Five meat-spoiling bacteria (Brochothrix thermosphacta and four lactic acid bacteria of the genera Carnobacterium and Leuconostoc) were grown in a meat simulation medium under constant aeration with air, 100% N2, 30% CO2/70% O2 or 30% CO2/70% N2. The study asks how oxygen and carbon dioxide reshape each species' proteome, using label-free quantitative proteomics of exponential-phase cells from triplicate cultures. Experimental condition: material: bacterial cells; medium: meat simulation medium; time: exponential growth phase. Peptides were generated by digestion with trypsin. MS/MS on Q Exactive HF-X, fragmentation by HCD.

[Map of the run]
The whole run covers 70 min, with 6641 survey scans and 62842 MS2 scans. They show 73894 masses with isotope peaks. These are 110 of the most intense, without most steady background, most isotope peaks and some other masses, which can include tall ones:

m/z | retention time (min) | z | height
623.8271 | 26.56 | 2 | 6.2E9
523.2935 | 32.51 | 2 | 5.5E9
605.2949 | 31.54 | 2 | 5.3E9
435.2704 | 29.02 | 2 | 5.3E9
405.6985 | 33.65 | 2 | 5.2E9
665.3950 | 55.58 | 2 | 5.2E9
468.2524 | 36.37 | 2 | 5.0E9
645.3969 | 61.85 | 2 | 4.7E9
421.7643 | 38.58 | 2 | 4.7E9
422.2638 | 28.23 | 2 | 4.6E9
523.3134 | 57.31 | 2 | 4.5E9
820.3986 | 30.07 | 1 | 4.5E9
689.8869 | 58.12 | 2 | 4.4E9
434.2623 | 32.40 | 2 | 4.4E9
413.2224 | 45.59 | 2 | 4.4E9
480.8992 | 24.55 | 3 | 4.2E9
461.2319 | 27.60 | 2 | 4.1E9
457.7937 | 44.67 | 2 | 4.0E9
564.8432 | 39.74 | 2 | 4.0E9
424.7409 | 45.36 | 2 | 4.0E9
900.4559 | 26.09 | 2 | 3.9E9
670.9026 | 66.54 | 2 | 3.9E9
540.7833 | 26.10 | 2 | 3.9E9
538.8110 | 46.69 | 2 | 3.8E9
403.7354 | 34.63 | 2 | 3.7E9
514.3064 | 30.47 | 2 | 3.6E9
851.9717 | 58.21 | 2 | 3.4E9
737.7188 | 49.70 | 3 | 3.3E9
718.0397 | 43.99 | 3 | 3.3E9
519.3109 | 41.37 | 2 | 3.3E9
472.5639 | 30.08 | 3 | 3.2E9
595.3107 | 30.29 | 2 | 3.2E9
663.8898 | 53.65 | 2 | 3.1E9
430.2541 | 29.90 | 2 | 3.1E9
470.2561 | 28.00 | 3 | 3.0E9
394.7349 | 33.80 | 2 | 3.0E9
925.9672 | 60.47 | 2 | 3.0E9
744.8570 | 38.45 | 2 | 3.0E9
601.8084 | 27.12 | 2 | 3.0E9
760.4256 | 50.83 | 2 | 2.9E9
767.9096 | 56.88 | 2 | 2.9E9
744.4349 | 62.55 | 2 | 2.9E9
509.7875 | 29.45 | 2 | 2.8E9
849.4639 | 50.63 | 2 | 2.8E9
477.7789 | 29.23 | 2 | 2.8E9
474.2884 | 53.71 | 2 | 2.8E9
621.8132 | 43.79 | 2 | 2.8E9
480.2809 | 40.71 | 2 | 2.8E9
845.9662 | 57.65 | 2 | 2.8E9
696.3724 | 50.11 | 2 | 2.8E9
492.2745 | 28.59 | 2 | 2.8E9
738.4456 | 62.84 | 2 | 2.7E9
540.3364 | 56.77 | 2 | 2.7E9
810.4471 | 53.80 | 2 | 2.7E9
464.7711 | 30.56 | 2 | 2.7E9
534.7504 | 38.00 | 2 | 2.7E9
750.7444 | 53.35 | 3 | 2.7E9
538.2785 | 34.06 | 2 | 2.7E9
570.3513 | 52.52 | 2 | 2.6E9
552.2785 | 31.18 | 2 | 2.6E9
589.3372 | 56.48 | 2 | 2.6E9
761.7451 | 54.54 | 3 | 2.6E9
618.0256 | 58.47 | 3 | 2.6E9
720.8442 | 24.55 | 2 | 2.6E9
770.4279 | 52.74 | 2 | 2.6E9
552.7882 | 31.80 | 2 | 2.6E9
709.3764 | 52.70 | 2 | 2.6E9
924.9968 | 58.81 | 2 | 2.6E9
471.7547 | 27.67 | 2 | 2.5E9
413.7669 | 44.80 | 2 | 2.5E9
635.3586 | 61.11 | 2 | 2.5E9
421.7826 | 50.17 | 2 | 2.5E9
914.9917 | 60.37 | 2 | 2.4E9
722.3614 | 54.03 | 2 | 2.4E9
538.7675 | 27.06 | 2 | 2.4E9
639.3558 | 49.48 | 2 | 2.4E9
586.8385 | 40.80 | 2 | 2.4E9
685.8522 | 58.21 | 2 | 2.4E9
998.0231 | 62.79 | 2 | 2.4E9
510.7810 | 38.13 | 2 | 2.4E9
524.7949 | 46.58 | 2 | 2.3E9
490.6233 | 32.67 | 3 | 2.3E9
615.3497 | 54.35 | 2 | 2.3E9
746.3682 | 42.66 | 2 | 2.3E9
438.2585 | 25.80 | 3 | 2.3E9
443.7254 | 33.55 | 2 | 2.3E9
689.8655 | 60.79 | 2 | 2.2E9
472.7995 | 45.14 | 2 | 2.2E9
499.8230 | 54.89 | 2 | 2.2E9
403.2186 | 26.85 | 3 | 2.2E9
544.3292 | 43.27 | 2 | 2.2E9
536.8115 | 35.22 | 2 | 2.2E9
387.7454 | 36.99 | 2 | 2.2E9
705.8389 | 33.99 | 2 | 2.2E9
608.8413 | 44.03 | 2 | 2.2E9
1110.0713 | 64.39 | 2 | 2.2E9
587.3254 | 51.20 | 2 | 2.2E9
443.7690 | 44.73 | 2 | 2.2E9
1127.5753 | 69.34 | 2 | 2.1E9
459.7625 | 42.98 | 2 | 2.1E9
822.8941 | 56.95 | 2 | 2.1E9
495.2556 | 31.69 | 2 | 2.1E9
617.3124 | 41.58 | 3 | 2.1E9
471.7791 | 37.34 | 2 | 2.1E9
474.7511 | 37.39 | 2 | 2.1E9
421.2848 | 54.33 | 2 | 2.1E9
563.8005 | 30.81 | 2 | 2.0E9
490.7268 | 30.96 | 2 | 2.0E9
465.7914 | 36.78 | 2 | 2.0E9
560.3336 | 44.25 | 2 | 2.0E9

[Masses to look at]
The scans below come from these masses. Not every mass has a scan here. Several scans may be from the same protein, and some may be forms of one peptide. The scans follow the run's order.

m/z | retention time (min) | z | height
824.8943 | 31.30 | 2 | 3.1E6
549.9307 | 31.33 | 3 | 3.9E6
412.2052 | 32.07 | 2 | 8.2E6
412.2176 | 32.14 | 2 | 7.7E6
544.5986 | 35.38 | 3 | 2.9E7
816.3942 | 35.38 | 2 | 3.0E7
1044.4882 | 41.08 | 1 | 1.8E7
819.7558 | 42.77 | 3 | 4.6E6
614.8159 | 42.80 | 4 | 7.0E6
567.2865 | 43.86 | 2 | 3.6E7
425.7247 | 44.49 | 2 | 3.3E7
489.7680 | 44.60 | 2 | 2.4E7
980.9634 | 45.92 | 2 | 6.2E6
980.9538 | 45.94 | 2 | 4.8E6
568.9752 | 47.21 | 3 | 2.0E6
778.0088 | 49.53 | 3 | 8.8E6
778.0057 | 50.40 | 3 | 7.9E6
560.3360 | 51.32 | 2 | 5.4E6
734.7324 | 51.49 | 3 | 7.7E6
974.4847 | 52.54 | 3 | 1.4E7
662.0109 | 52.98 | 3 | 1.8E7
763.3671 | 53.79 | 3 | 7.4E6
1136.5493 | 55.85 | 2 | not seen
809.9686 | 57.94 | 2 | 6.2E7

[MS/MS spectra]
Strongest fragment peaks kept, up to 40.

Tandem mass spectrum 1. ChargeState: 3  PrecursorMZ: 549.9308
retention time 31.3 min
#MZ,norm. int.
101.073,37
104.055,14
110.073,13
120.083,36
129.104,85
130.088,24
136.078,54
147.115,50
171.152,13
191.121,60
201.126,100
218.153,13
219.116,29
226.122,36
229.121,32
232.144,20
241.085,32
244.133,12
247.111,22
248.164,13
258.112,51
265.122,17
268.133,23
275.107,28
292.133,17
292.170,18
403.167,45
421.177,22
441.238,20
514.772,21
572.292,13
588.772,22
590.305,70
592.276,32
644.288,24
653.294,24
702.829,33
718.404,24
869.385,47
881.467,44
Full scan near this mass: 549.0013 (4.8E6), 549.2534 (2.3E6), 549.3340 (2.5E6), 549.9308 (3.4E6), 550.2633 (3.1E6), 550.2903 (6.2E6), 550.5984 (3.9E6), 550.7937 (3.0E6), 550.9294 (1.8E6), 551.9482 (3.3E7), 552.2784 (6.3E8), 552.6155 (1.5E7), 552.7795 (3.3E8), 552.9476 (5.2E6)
Peaks accounted for:
mz,ion
104.055,imm. M
110.073,imm. H
129.104,y1-H2O
130.088,y1-NH3
147.115,y1
226.122,b3-H2O
244.133,b3
588.772,y10 2+
644.288,y11-H2O 2+
653.294,y11 2+
702.829,y12 2+
Candidates, best first: {"GSVVETGTHDELM[Oxidation]EK": "90%"}

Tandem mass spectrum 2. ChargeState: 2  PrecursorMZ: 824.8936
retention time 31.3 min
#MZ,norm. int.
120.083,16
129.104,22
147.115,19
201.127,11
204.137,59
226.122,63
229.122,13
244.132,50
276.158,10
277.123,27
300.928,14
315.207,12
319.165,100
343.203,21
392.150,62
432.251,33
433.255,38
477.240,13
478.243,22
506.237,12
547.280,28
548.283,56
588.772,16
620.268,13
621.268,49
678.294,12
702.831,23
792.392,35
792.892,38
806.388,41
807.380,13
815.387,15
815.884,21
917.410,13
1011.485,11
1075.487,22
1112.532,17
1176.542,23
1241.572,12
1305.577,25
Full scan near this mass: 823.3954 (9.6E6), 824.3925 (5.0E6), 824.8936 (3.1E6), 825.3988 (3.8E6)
Peaks accounted for:
mz,ion
129.104,y1-H2O
147.115,y1
226.122,b3-H2O
244.132,b3
276.158,y2
315.207,a4
343.203,b4
588.772,y10 2+
702.831,y12 2+
792.392,prec-CH4SO 2+
792.892,prec-CH4SO 2+ M+1
815.387,prec-H2O 2+
815.884,prec-NH3 2+
917.410,y7
1011.485,y9-CH4SO
1075.487,y9
1112.532,y10-CH4SO
1176.542,y10
1305.577,y11
Candidates, best first: {"GSVVETGTHDELM[Oxidation]EK selected as M+1": "98%"}

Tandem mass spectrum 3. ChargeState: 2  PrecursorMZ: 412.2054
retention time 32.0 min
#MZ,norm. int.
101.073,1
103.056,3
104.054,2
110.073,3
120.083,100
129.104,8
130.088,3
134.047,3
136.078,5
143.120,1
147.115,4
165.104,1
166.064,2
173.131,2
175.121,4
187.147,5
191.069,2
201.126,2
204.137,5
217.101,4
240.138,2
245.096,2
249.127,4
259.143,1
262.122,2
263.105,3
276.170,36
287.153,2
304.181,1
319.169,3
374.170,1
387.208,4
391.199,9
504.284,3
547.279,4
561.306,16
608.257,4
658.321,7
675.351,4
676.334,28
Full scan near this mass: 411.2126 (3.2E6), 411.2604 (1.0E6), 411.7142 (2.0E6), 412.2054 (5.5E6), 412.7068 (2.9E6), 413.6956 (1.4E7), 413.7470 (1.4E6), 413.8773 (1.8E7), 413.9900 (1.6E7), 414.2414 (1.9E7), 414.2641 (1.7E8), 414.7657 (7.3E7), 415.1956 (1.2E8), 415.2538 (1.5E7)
Peaks accounted for:
mz,ion
120.083,imm. F
175.121,y1
245.096,b2-H2O
259.143,y2-NH3
263.105,b2
276.170,y2
374.170,y3-NH3
391.199,y3
504.284,y4
561.306,y5
658.321,y6-H2O
676.334,y6
Candidates, best first: {"FN[Deamidated]GIDTR": "99%"}

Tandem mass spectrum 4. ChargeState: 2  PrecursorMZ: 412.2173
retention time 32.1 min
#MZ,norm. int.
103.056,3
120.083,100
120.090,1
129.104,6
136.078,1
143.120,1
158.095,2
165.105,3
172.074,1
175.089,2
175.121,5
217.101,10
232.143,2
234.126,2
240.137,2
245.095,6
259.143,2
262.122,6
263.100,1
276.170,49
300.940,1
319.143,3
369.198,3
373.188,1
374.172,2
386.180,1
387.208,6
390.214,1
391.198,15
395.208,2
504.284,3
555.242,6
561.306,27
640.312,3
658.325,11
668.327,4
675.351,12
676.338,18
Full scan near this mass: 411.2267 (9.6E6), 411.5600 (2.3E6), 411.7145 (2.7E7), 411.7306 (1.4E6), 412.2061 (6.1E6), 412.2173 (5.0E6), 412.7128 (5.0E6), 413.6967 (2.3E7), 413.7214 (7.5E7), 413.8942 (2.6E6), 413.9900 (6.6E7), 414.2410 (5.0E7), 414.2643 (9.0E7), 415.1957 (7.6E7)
Peaks accounted for:
mz,ion
120.083,imm. F
158.095,y1-NH3
172.074,internal-NG
175.121,y1
234.126,a2
245.095,b2-NH3
259.143,y2-NH3
262.122,b2
276.170,y2
319.143,b3
373.188,y3-H2O
374.172,y3-NH3
391.198,y3
504.284,y4
561.306,y5
658.325,y6-NH3
675.351,y6
Candidates, best first: {"FNGIDTR selected as M+1": "99%"}

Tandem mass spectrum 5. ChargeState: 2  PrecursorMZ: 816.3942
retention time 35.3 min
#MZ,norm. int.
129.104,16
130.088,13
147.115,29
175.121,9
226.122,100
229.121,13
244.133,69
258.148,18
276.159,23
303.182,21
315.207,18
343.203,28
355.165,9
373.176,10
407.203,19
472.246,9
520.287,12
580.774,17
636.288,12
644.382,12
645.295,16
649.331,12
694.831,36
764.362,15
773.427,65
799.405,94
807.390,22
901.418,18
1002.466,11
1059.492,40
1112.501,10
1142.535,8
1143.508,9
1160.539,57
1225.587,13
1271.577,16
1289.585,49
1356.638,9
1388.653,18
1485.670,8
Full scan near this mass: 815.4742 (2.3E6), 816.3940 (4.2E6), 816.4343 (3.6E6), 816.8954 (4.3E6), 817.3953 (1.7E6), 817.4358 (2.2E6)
Compared with scan 1, the neutral mass is about 16.00 Da lighter. Recurring here: scan 1's b3 and y1. Shifted by that mass, divided by the ion's charge: that scan's y10 2+ to 580.774, y11 2+ to 645.295, y12 2+ to 694.831.
Peaks accounted for:
mz,ion
129.104,y1-H2O
130.088,y1-NH3
147.115,y1
226.122,b3-H2O
229.121,internal-VE
244.133,b3
258.148,y2-H2O
276.159,y2
315.207,a4
343.203,b4
407.203,y3
472.246,b5
520.287,y4
580.774,y10 2+
636.288,y11-H2O 2+
645.295,y11 2+
649.331,y5
694.831,y12 2+
764.362,y6
807.390,prec-H2O 2+
901.418,y7
1002.466,y8
1059.492,y9
1112.501,b11
1142.535,y10-H2O
1143.508,y10-NH3
1160.539,y10
1225.587,b12
1271.577,y11-H2O
1289.585,y11
1356.638,b13
1388.653,y12
1485.670,b14
Candidates, best first: {"GSVVETGTHDELMEK": "99%"}

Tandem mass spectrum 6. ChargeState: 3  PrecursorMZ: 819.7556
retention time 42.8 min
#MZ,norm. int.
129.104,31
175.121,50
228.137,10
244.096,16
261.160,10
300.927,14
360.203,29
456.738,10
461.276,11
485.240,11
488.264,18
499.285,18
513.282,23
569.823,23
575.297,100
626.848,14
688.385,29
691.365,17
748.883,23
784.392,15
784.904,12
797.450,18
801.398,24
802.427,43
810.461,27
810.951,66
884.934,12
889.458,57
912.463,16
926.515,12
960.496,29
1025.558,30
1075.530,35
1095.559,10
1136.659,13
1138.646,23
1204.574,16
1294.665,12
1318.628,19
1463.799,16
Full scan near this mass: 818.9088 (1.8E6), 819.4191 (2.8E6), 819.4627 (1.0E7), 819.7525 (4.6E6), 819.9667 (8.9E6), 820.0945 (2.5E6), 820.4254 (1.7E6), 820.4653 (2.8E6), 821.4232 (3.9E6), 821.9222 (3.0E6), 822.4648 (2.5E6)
Peaks accounted for:
mz,ion
175.121,y1
228.137,internal-LN
244.096,internal-NE
360.203,y3
456.738,b8 2+
488.264,y4
513.282,b9 2+
569.823,b10 2+
575.297,y5
626.848,b11 2+
688.385,y6
691.365,b12 2+
748.883,b13 2+
784.392,b14 2+
802.427,y7
884.934,b16 2+
889.458,y8
912.463,b8
960.496,y9
1025.558,b9
1075.530,y10
1138.646,b10
1204.574,y11
1318.628,y12
Candidates, best first: {"KLPHGYDTILNEDASNISQGQR selected as M+1": "99%"}

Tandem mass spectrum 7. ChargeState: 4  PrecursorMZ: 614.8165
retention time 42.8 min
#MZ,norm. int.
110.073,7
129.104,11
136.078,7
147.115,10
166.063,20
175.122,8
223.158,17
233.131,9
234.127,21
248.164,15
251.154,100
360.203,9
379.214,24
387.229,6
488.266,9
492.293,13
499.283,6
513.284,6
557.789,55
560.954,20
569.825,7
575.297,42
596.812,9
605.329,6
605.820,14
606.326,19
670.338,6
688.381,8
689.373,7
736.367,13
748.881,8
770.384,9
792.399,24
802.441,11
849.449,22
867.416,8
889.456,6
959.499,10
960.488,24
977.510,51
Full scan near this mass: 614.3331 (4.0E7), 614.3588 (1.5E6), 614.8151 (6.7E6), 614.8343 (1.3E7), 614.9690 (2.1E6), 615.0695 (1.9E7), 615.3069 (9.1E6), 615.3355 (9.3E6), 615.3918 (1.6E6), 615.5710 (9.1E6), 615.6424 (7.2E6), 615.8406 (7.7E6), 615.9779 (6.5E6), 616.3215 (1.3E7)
Peaks accounted for:
mz,ion
110.073,imm. H
136.078,imm. Y
175.122,y1
360.203,y3
488.266,y4
513.284,b9 2+
569.825,b10 2+
575.297,y5
688.381,y6
748.881,b13 2+
802.441,y7
889.456,y8
960.488,y9
Candidates, best first: {"KLPHGYDTILNEDASNISQGQR": "90%"}

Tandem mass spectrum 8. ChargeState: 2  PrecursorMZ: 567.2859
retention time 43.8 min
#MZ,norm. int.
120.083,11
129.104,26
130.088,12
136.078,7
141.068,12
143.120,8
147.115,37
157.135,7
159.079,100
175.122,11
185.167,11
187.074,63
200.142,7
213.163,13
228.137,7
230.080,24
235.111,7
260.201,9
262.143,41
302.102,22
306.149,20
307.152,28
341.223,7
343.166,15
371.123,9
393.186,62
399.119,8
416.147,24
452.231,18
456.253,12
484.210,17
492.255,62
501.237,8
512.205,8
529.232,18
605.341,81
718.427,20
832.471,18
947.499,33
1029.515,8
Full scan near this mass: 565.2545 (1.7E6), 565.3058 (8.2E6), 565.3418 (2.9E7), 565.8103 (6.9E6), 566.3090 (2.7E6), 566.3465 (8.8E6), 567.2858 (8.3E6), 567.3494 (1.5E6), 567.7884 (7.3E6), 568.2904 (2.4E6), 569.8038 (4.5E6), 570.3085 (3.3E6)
Peaks accounted for:
mz,ion
129.104,y1-H2O
130.088,y1-NH3
147.115,y1
159.079,a2
185.167,internal-IV-CO
187.074,b2
200.142,internal-NI-CO
213.163,internal-IV
228.137,internal-NI
230.080,internal-DN
262.143,y2
302.102,b3
341.223,internal-NII
343.166,internal-DNI
393.186,y3
399.119,b4-NH3
416.147,b4
456.253,internal-DNII
492.255,y4
501.237,a5
512.205,b5-NH3
529.232,b5
605.341,y5
718.427,y6
832.471,y7
947.499,y8
Candidates, best first: {"DADNIIVMDK": "99%"}

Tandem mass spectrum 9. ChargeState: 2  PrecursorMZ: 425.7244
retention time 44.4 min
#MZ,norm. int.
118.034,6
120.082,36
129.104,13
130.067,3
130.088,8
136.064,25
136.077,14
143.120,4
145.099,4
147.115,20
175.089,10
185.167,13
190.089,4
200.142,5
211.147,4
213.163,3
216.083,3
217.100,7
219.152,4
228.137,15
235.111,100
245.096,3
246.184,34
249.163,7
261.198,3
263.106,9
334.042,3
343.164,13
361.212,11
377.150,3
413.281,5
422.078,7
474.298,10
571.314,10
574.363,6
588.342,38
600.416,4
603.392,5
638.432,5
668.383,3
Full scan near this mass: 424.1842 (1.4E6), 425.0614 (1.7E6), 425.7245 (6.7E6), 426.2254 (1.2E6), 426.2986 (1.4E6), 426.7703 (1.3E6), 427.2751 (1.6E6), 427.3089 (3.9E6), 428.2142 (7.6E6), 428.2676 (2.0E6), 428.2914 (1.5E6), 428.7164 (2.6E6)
Peaks accounted for:
mz,ion
120.082,imm. F
129.104,y1-H2O
130.088,y1-NH3
147.115,y1
200.142,internal-NL-CO
228.137,internal-NL
235.111,a2
245.096,b2-H2O
246.184,y2
263.106,b2
343.164,internal-NLD
361.212,y3
377.150,b3
474.298,y4
571.314,y5-NH3
588.342,y5
Candidates, best first: {"DFNLDVK": "99%"}

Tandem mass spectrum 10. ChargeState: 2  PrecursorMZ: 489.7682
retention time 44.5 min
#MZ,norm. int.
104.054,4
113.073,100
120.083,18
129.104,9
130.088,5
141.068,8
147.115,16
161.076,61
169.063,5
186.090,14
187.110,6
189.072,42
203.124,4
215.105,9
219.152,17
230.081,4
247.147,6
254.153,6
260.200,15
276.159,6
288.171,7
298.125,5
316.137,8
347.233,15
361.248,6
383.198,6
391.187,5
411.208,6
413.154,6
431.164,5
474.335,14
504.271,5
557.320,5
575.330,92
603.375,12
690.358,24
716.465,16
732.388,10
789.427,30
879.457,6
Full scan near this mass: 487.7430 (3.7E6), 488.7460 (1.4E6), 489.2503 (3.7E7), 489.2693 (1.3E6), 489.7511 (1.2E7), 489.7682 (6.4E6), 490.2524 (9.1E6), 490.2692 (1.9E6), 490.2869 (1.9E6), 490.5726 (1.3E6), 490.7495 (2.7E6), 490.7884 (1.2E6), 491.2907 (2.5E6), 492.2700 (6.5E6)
Peaks accounted for:
mz,ion
120.083,imm. F
129.104,y1-H2O
130.088,y1-NH3
147.115,y1
219.152,a2
247.147,b2
276.159,y2
391.187,y3
504.271,y4
732.388,y6
879.457,y7
Candidates, best first: {"VFEVLDEK": "90%"}

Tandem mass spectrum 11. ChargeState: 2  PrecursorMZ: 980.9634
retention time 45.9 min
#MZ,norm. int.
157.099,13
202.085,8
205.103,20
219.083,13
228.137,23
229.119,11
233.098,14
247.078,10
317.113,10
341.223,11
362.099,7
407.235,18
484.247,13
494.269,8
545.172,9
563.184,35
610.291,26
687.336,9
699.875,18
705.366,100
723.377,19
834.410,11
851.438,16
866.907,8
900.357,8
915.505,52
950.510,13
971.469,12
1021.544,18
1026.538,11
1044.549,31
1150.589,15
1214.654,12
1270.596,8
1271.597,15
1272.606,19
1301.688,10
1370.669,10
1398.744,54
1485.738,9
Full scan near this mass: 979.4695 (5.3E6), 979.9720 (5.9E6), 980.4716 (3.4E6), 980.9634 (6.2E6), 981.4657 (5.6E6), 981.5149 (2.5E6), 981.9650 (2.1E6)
Peaks accounted for:
mz,ion
202.085,internal-NS
219.083,a2
247.078,b2
317.113,internal-DNS
407.235,y3
484.247,internal-PSGIE
494.269,y4
545.172,b5-H2O
563.184,b5
699.875,y13 2+
705.366,y6
900.357,b9-NH3
915.505,y8
1026.538,y9-H2O
1044.549,y9
1214.654,y11
1301.688,y12
1398.744,y13
Candidates, best first: {"DMDNSPSGIEPIPNSPYK": "99%"}

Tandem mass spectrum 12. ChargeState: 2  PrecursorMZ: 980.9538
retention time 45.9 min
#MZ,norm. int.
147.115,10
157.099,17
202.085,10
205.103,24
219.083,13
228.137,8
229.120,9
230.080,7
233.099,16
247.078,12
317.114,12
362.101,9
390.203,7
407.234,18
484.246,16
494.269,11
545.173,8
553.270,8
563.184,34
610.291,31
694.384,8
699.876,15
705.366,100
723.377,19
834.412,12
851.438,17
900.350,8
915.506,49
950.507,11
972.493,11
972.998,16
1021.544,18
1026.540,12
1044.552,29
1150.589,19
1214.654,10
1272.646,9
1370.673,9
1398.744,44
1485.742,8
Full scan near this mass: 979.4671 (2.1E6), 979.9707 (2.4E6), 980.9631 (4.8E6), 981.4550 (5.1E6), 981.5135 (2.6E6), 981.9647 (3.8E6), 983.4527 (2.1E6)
The same precursor as scan 11 and at about the same time. Recurring here: that scan's y3, y4, y6, y8, y9, y11, y13 and y13 2+.
Peaks accounted for:
mz,ion
147.115,y1
202.085,internal-NS
219.083,a2
230.080,internal-DN
247.078,b2
317.114,internal-DNS
390.203,y3-NH3
407.234,y3
484.246,internal-PSGIE
494.269,y4
545.173,b5-H2O
563.184,b5
699.876,y13 2+
705.366,y6
900.350,b9-NH3
915.506,y8
1026.540,y9-H2O
1044.552,y9
1214.654,y11
1398.744,y13
Candidates, best first: {"DMDNSPSGIEPIPNSPYK": "90%"}

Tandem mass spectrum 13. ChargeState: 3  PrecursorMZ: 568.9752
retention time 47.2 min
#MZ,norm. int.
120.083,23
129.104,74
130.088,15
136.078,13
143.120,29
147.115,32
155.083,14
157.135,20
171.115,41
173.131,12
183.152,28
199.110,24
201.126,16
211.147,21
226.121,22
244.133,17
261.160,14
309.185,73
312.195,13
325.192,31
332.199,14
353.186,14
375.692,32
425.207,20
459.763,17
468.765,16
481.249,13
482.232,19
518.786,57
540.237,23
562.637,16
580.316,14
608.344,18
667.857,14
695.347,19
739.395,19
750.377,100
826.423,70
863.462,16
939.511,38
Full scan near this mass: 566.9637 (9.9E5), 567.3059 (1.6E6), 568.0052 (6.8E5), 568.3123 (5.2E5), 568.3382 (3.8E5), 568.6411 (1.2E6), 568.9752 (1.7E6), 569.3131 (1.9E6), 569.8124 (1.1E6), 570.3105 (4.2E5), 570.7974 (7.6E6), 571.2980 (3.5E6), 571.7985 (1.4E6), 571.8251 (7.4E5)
Peaks accounted for:
mz,ion
129.104,y1-H2O
130.088,y1-NH3
136.078,imm. Y
147.115,y1
244.133,y2-H2O
353.186,b4-NH3
375.692,y6 2+
425.207,y3
468.765,b9-H2O 2+
481.249,b5-H2O
482.232,b5-NH3
540.237,y4
562.637,prec-H2O 3+
580.316,b6-H2O
667.857,y11 2+
695.347,b7-H2O
750.377,y6
863.462,y7
Candidates, best first: {"QAGIEVDKLPIDYDK selected as M+1": "90%"}

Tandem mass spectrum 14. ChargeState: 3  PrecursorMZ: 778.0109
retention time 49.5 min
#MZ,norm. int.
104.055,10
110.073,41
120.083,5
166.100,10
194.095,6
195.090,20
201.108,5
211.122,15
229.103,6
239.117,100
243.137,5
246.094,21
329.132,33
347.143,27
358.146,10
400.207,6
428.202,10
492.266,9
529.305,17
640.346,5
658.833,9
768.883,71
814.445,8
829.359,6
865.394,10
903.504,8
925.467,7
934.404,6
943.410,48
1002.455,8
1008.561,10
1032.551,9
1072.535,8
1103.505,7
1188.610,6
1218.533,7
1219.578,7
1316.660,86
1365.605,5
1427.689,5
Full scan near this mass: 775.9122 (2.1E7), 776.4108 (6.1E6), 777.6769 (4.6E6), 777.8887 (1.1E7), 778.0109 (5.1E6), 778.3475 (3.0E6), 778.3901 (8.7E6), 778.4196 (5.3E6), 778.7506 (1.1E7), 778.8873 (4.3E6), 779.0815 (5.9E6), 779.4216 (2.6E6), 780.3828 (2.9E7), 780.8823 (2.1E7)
Peaks accounted for:
mz,ion
104.055,imm. M
110.073,imm. H
120.083,imm. F
246.094,b2
329.132,b3-H2O
347.143,b3
358.146,internal-PME
428.202,b4-H2O
492.266,y4
829.359,y14 2+
865.394,y8
934.404,y16-H2O 2+
943.410,y16 2+
1002.455,y9
1103.505,y10
1218.533,y11
1365.605,y12
Candidates, best first: {"MNTVPMEYFDTHSNGDVMSR selected as M+1": "99%"}

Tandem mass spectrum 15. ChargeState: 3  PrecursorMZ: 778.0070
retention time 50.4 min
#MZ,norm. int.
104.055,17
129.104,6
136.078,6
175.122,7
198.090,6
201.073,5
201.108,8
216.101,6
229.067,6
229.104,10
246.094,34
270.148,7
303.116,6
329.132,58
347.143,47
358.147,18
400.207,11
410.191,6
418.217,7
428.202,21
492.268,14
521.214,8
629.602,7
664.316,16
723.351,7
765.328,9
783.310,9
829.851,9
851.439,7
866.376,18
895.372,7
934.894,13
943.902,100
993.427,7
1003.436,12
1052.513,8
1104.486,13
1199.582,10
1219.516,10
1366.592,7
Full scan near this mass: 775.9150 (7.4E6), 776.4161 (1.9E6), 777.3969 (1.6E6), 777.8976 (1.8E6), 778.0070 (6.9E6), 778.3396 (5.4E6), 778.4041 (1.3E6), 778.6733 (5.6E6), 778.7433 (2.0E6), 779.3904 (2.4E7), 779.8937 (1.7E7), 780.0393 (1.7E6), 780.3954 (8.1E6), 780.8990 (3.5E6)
Peaks accounted for:
mz,ion
104.055,imm. M
136.078,imm. Y
175.122,y1
198.090,internal-NT-H2O
201.108,internal-PM-CO
216.101,internal-NT
229.067,b2-NH3
229.104,internal-PM
246.094,b2
329.132,b3-H2O
347.143,b3
358.147,internal-PME
428.202,b4-H2O
492.268,y4
521.214,internal-PMEY
664.316,y6
765.328,y13 2+
783.310,internal-PMEYFD
829.851,y14 2+
866.376,y8
895.372,y15 2+
934.894,y16-H2O 2+
943.902,y16 2+
993.427,y17 2+
1003.436,y9
1104.486,y10
1219.516,y11
1366.592,y12
Candidates, best first: {"MNTVPMEYFDTHSN[Deamidated]GDVMSR": "98%"}

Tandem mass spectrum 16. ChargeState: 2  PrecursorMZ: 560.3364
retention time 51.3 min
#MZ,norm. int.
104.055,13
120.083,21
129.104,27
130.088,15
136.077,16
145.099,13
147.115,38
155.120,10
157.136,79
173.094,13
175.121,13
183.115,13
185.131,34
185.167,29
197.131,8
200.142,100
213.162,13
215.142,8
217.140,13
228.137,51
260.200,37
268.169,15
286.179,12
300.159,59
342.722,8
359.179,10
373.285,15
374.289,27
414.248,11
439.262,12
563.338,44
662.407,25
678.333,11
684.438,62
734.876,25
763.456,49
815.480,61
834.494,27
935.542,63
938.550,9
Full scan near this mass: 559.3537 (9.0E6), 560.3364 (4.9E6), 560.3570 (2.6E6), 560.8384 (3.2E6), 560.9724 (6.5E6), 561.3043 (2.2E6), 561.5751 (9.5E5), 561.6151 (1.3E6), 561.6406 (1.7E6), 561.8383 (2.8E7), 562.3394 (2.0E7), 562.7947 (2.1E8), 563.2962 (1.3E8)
Peaks accounted for:
mz,ion
120.083,imm. F
157.136,a2
175.121,y1
185.131,b2
268.169,b3-H2O
286.179,b3
563.338,y4
662.407,y5
763.456,y6
834.494,y7
935.542,y8
Candidates, best first: {"AITATVFQIR": "99%"}

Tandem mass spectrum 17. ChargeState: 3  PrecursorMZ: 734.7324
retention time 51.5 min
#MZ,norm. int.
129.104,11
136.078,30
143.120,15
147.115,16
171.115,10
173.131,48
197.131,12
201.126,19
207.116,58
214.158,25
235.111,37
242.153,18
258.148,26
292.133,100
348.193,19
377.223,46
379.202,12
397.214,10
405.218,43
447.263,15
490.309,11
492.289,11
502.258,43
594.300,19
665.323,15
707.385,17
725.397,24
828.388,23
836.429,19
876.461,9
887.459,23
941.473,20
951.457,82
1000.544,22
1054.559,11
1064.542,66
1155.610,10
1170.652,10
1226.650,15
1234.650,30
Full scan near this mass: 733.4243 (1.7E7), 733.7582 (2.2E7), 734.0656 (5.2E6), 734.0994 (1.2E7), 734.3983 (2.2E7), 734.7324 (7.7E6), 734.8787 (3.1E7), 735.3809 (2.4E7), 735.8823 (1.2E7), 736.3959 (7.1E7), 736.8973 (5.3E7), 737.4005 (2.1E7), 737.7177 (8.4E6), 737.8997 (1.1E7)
Peaks accounted for: no ion series assigned
Candidates, best first: no reliable match

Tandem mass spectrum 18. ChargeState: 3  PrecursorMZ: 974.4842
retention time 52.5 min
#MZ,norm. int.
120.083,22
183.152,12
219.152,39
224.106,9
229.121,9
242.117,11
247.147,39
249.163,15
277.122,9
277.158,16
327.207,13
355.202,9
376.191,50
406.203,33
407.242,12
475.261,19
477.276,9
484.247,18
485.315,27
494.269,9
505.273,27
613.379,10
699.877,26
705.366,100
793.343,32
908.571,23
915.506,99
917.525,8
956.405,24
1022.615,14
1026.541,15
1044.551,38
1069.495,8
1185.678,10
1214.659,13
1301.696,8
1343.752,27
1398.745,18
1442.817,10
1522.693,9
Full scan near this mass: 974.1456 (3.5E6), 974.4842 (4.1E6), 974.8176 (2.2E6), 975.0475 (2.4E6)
Peaks accounted for:
mz,ion
120.083,imm. F
219.152,a2
224.106,internal-PSG-H2O
229.121,internal-EV
242.117,internal-PSG
247.147,b2
277.122,internal-FE
355.202,internal-PSGI
376.191,b3
475.261,b4
484.247,internal-PSGIE
494.269,y4
699.877,y13 2+
705.366,y6
915.506,y8
1026.541,y9-H2O
1044.551,y9
1214.659,y11
1301.696,y12
1398.745,y13
1522.693,b13
Candidates, best first: {"VFEVLDEKDMDNSPSGIEPIPNSPYK selected as M+1": "90%"}

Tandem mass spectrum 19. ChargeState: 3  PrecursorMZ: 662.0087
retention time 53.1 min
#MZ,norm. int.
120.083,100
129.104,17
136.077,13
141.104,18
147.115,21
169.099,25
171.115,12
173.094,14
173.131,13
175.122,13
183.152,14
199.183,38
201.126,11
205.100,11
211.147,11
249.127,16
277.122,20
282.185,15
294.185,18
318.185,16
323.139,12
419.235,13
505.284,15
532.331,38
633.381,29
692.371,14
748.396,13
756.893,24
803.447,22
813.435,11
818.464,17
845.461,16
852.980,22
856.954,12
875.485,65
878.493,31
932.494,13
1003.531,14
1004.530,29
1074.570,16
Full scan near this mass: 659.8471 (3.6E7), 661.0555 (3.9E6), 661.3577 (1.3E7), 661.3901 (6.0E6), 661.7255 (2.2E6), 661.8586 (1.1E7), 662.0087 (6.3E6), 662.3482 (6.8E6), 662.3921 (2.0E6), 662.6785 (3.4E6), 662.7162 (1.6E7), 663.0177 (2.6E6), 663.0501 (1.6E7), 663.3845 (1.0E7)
Peaks accounted for:
mz,ion
120.083,imm. F
129.104,y1-H2O
147.115,y1
173.094,a2
294.185,y2
692.371,y11 2+
756.893,y12 2+
813.435,y13 2+
856.954,y14 2+
Candidates, best first: {"EAASIETFEKENEVLFK": "90%"}
Another precursor seems to contribute: LGFEGGQTPLFR [z=2] - b2 171.115, y1 175.122, b3 318.185, y4 532.331, y5 633.381, y7 818.464, y8 875.485, y9 1004.530

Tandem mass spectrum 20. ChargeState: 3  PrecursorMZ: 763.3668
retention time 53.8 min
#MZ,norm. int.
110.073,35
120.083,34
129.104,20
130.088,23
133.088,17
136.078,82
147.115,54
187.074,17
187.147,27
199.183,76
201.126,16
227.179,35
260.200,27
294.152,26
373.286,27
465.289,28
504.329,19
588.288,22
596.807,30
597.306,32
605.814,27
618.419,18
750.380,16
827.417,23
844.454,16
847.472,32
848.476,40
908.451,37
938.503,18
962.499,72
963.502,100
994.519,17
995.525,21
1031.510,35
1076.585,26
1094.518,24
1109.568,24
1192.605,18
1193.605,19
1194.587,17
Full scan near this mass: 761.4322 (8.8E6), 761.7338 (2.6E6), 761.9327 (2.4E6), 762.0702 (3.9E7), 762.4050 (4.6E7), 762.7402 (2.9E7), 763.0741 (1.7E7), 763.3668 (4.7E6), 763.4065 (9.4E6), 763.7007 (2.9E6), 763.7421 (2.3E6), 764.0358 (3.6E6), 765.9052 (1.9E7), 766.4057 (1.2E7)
Peaks accounted for:
mz,ion
110.073,imm. H
120.083,imm. F
129.104,y1-H2O
130.088,y1-NH3
136.078,imm. Y
147.115,y1
201.126,b2
294.152,y2
750.380,y6
827.417,b7
844.454,y8-CH4SO
908.451,y8
1031.510,b9
1094.518,y10
Candidates, best first: {"ISFDHVQFGYGEGTDDLLM[Oxidation]K": "90%"}

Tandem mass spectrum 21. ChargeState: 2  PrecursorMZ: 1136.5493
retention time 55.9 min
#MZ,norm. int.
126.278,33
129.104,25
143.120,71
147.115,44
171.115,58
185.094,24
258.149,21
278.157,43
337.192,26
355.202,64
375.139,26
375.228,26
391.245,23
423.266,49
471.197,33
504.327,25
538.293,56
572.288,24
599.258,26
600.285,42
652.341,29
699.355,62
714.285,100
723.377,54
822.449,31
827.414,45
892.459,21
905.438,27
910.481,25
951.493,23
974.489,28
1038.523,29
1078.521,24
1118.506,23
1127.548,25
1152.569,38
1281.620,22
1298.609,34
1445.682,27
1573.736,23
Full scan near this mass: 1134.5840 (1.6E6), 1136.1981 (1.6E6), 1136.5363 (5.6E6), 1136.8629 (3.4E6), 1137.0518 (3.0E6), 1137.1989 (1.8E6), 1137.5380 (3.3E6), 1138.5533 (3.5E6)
Compared with scan 20, this peptide measures about 15.99 Da lighter. Shared peaks include that scan's b7 and y1. Moved by the same mass: that scan's y2 to 278.157, y8 to 892.459, y10 to 1078.521.
Peaks accounted for:
mz,ion
129.104,y1-H2O
147.115,y1
278.157,y2
391.245,y3
504.327,y4
572.288,a5
600.285,b5
699.355,b6
827.414,b7
892.459,y8
905.438,y16 2+
974.489,b8
1078.521,y10
1127.548,prec-H2O 2+
1298.609,y12
1445.682,y13
1573.736,y14
Candidates, best first: {"ISFDHVQFGYGEGTDDLLMK": "99%"}

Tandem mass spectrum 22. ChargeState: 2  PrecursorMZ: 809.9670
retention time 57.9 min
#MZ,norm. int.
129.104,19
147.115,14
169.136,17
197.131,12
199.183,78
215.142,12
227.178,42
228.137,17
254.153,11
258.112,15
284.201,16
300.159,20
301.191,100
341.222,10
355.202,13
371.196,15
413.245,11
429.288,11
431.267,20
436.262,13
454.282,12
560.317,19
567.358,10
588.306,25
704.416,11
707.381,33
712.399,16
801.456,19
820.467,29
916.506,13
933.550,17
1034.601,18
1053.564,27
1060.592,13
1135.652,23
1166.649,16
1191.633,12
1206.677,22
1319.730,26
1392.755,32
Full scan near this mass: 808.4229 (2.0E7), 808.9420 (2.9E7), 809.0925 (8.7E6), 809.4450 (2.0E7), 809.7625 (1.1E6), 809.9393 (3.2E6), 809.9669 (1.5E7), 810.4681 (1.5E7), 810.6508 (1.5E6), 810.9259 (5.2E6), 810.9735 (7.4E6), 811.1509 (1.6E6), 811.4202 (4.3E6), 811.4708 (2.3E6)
Peaks accounted for:
mz,ion
129.104,y1-H2O
147.115,y1
197.131,internal-TL-H2O
199.183,a2
215.142,internal-TL
227.178,b2
228.137,internal-VQ
258.112,internal-GEA
284.201,b3
300.159,internal-LGE
371.196,internal-LGEA
413.245,b4
431.267,y4
707.381,y6
801.456,prec-NH3 2+
820.467,y7
933.550,y8
1034.601,y9
1135.652,y10
1206.677,y11
1392.755,y13
Candidates, best first: {"ILGEATTLIFEGVQK": "99%"}

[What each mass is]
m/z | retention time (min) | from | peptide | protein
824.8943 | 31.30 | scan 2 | GSVVETGTHDELM[Oxidation]EK selected as M+1 | ABC transporter ATP-binding protein (A0AAW9JUH4)
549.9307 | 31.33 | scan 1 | GSVVETGTHDELM[Oxidation]EK | ABC transporter ATP-binding protein (A0AAW9JUH4)
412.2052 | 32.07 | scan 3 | FN[Deamidated]GIDTR | ABC transporter ATP-binding protein (A0AAW9JUH4)
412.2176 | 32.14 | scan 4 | FNGIDTR selected as M+1 | ABC transporter ATP-binding protein (A0AAW9JUH4)
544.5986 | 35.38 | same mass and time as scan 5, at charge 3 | GSVVETGTHDELMEK | ABC transporter ATP-binding protein (A0AAW9JUH4)
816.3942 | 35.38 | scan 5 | GSVVETGTHDELMEK | ABC transporter ATP-binding protein (A0AAW9JUH4)
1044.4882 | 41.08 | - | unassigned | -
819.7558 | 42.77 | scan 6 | KLPHGYDTILNEDASNISQGQR selected as M+1 | ABC transporter ATP-binding protein (A0AAW9JUH4)
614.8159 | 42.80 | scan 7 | KLPHGYDTILNEDASNISQGQR | ABC transporter ATP-binding protein (A0AAW9JUH4)
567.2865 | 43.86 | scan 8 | DADNIIVMDK | ABC transporter ATP-binding protein (A0AAW9JUH4)
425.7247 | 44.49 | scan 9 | DFNLDVK | ABC transporter ATP-binding protein (A0AAW9JUH4)
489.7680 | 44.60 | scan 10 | VFEVLDEK | ABC transporter ATP-binding protein (A0AAW9JUH4)
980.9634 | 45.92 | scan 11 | DMDNSPSGIEPIPNSPYK | ABC transporter ATP-binding protein (A0AAW9JUH4)
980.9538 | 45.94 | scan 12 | DMDNSPSGIEPIPNSPYK | ABC transporter ATP-binding protein (A0AAW9JUH4)
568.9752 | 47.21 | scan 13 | QAGIEVDKLPIDYDK selected as M+1 | ABC transporter ATP-binding protein (A0AAW9JUH4)
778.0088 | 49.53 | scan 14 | MNTVPMEYFDTHSNGDVMSR selected as M+1 | ABC transporter ATP-binding protein (A0AAW9JUH4)
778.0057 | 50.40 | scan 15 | MNTVPMEYFDTHSN[Deamidated]GDVMSR | ABC transporter ATP-binding protein (A0AAW9JUH4)
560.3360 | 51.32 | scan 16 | AITATVFQIR | ABC transporter ATP-binding protein (A0AAW9JUH4)
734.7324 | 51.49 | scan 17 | unassigned | -
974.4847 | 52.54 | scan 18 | VFEVLDEKDMDNSPSGIEPIPNSPYK selected as M+1 | ABC transporter ATP-binding protein (A0AAW9JUH4)
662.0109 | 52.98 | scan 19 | EAASIETFEKENEVLFK | ABC transporter ATP-binding protein (A0AAW9JUH4)
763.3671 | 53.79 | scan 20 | ISFDHVQFGYGEGTDDLLM[Oxidation]K | ABC transporter ATP-binding protein (A0AAW9JUH4)
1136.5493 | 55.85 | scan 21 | ISFDHVQFGYGEGTDDLLMK | ABC transporter ATP-binding protein (A0AAW9JUH4)
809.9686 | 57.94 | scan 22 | ILGEATTLIFEGVQK | ABC transporter ATP-binding protein (A0AAW9JUH4)

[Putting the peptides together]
- Scans 1, 2, 3, 4, 5, 6, 7, 8, 9, 10, 11, 12, 13, 14, 15, 16, 18, 19, 20, 21 and 22: 14 peptides of ABC transporter ATP-binding protein (RAK27_01380, A0AAW9JUH4). These scans cover residues 59-68, 72-86, 92-106, 151-170, 266-282, 361-413, 448-454, 511-532 and 590-614 of its 632 residues.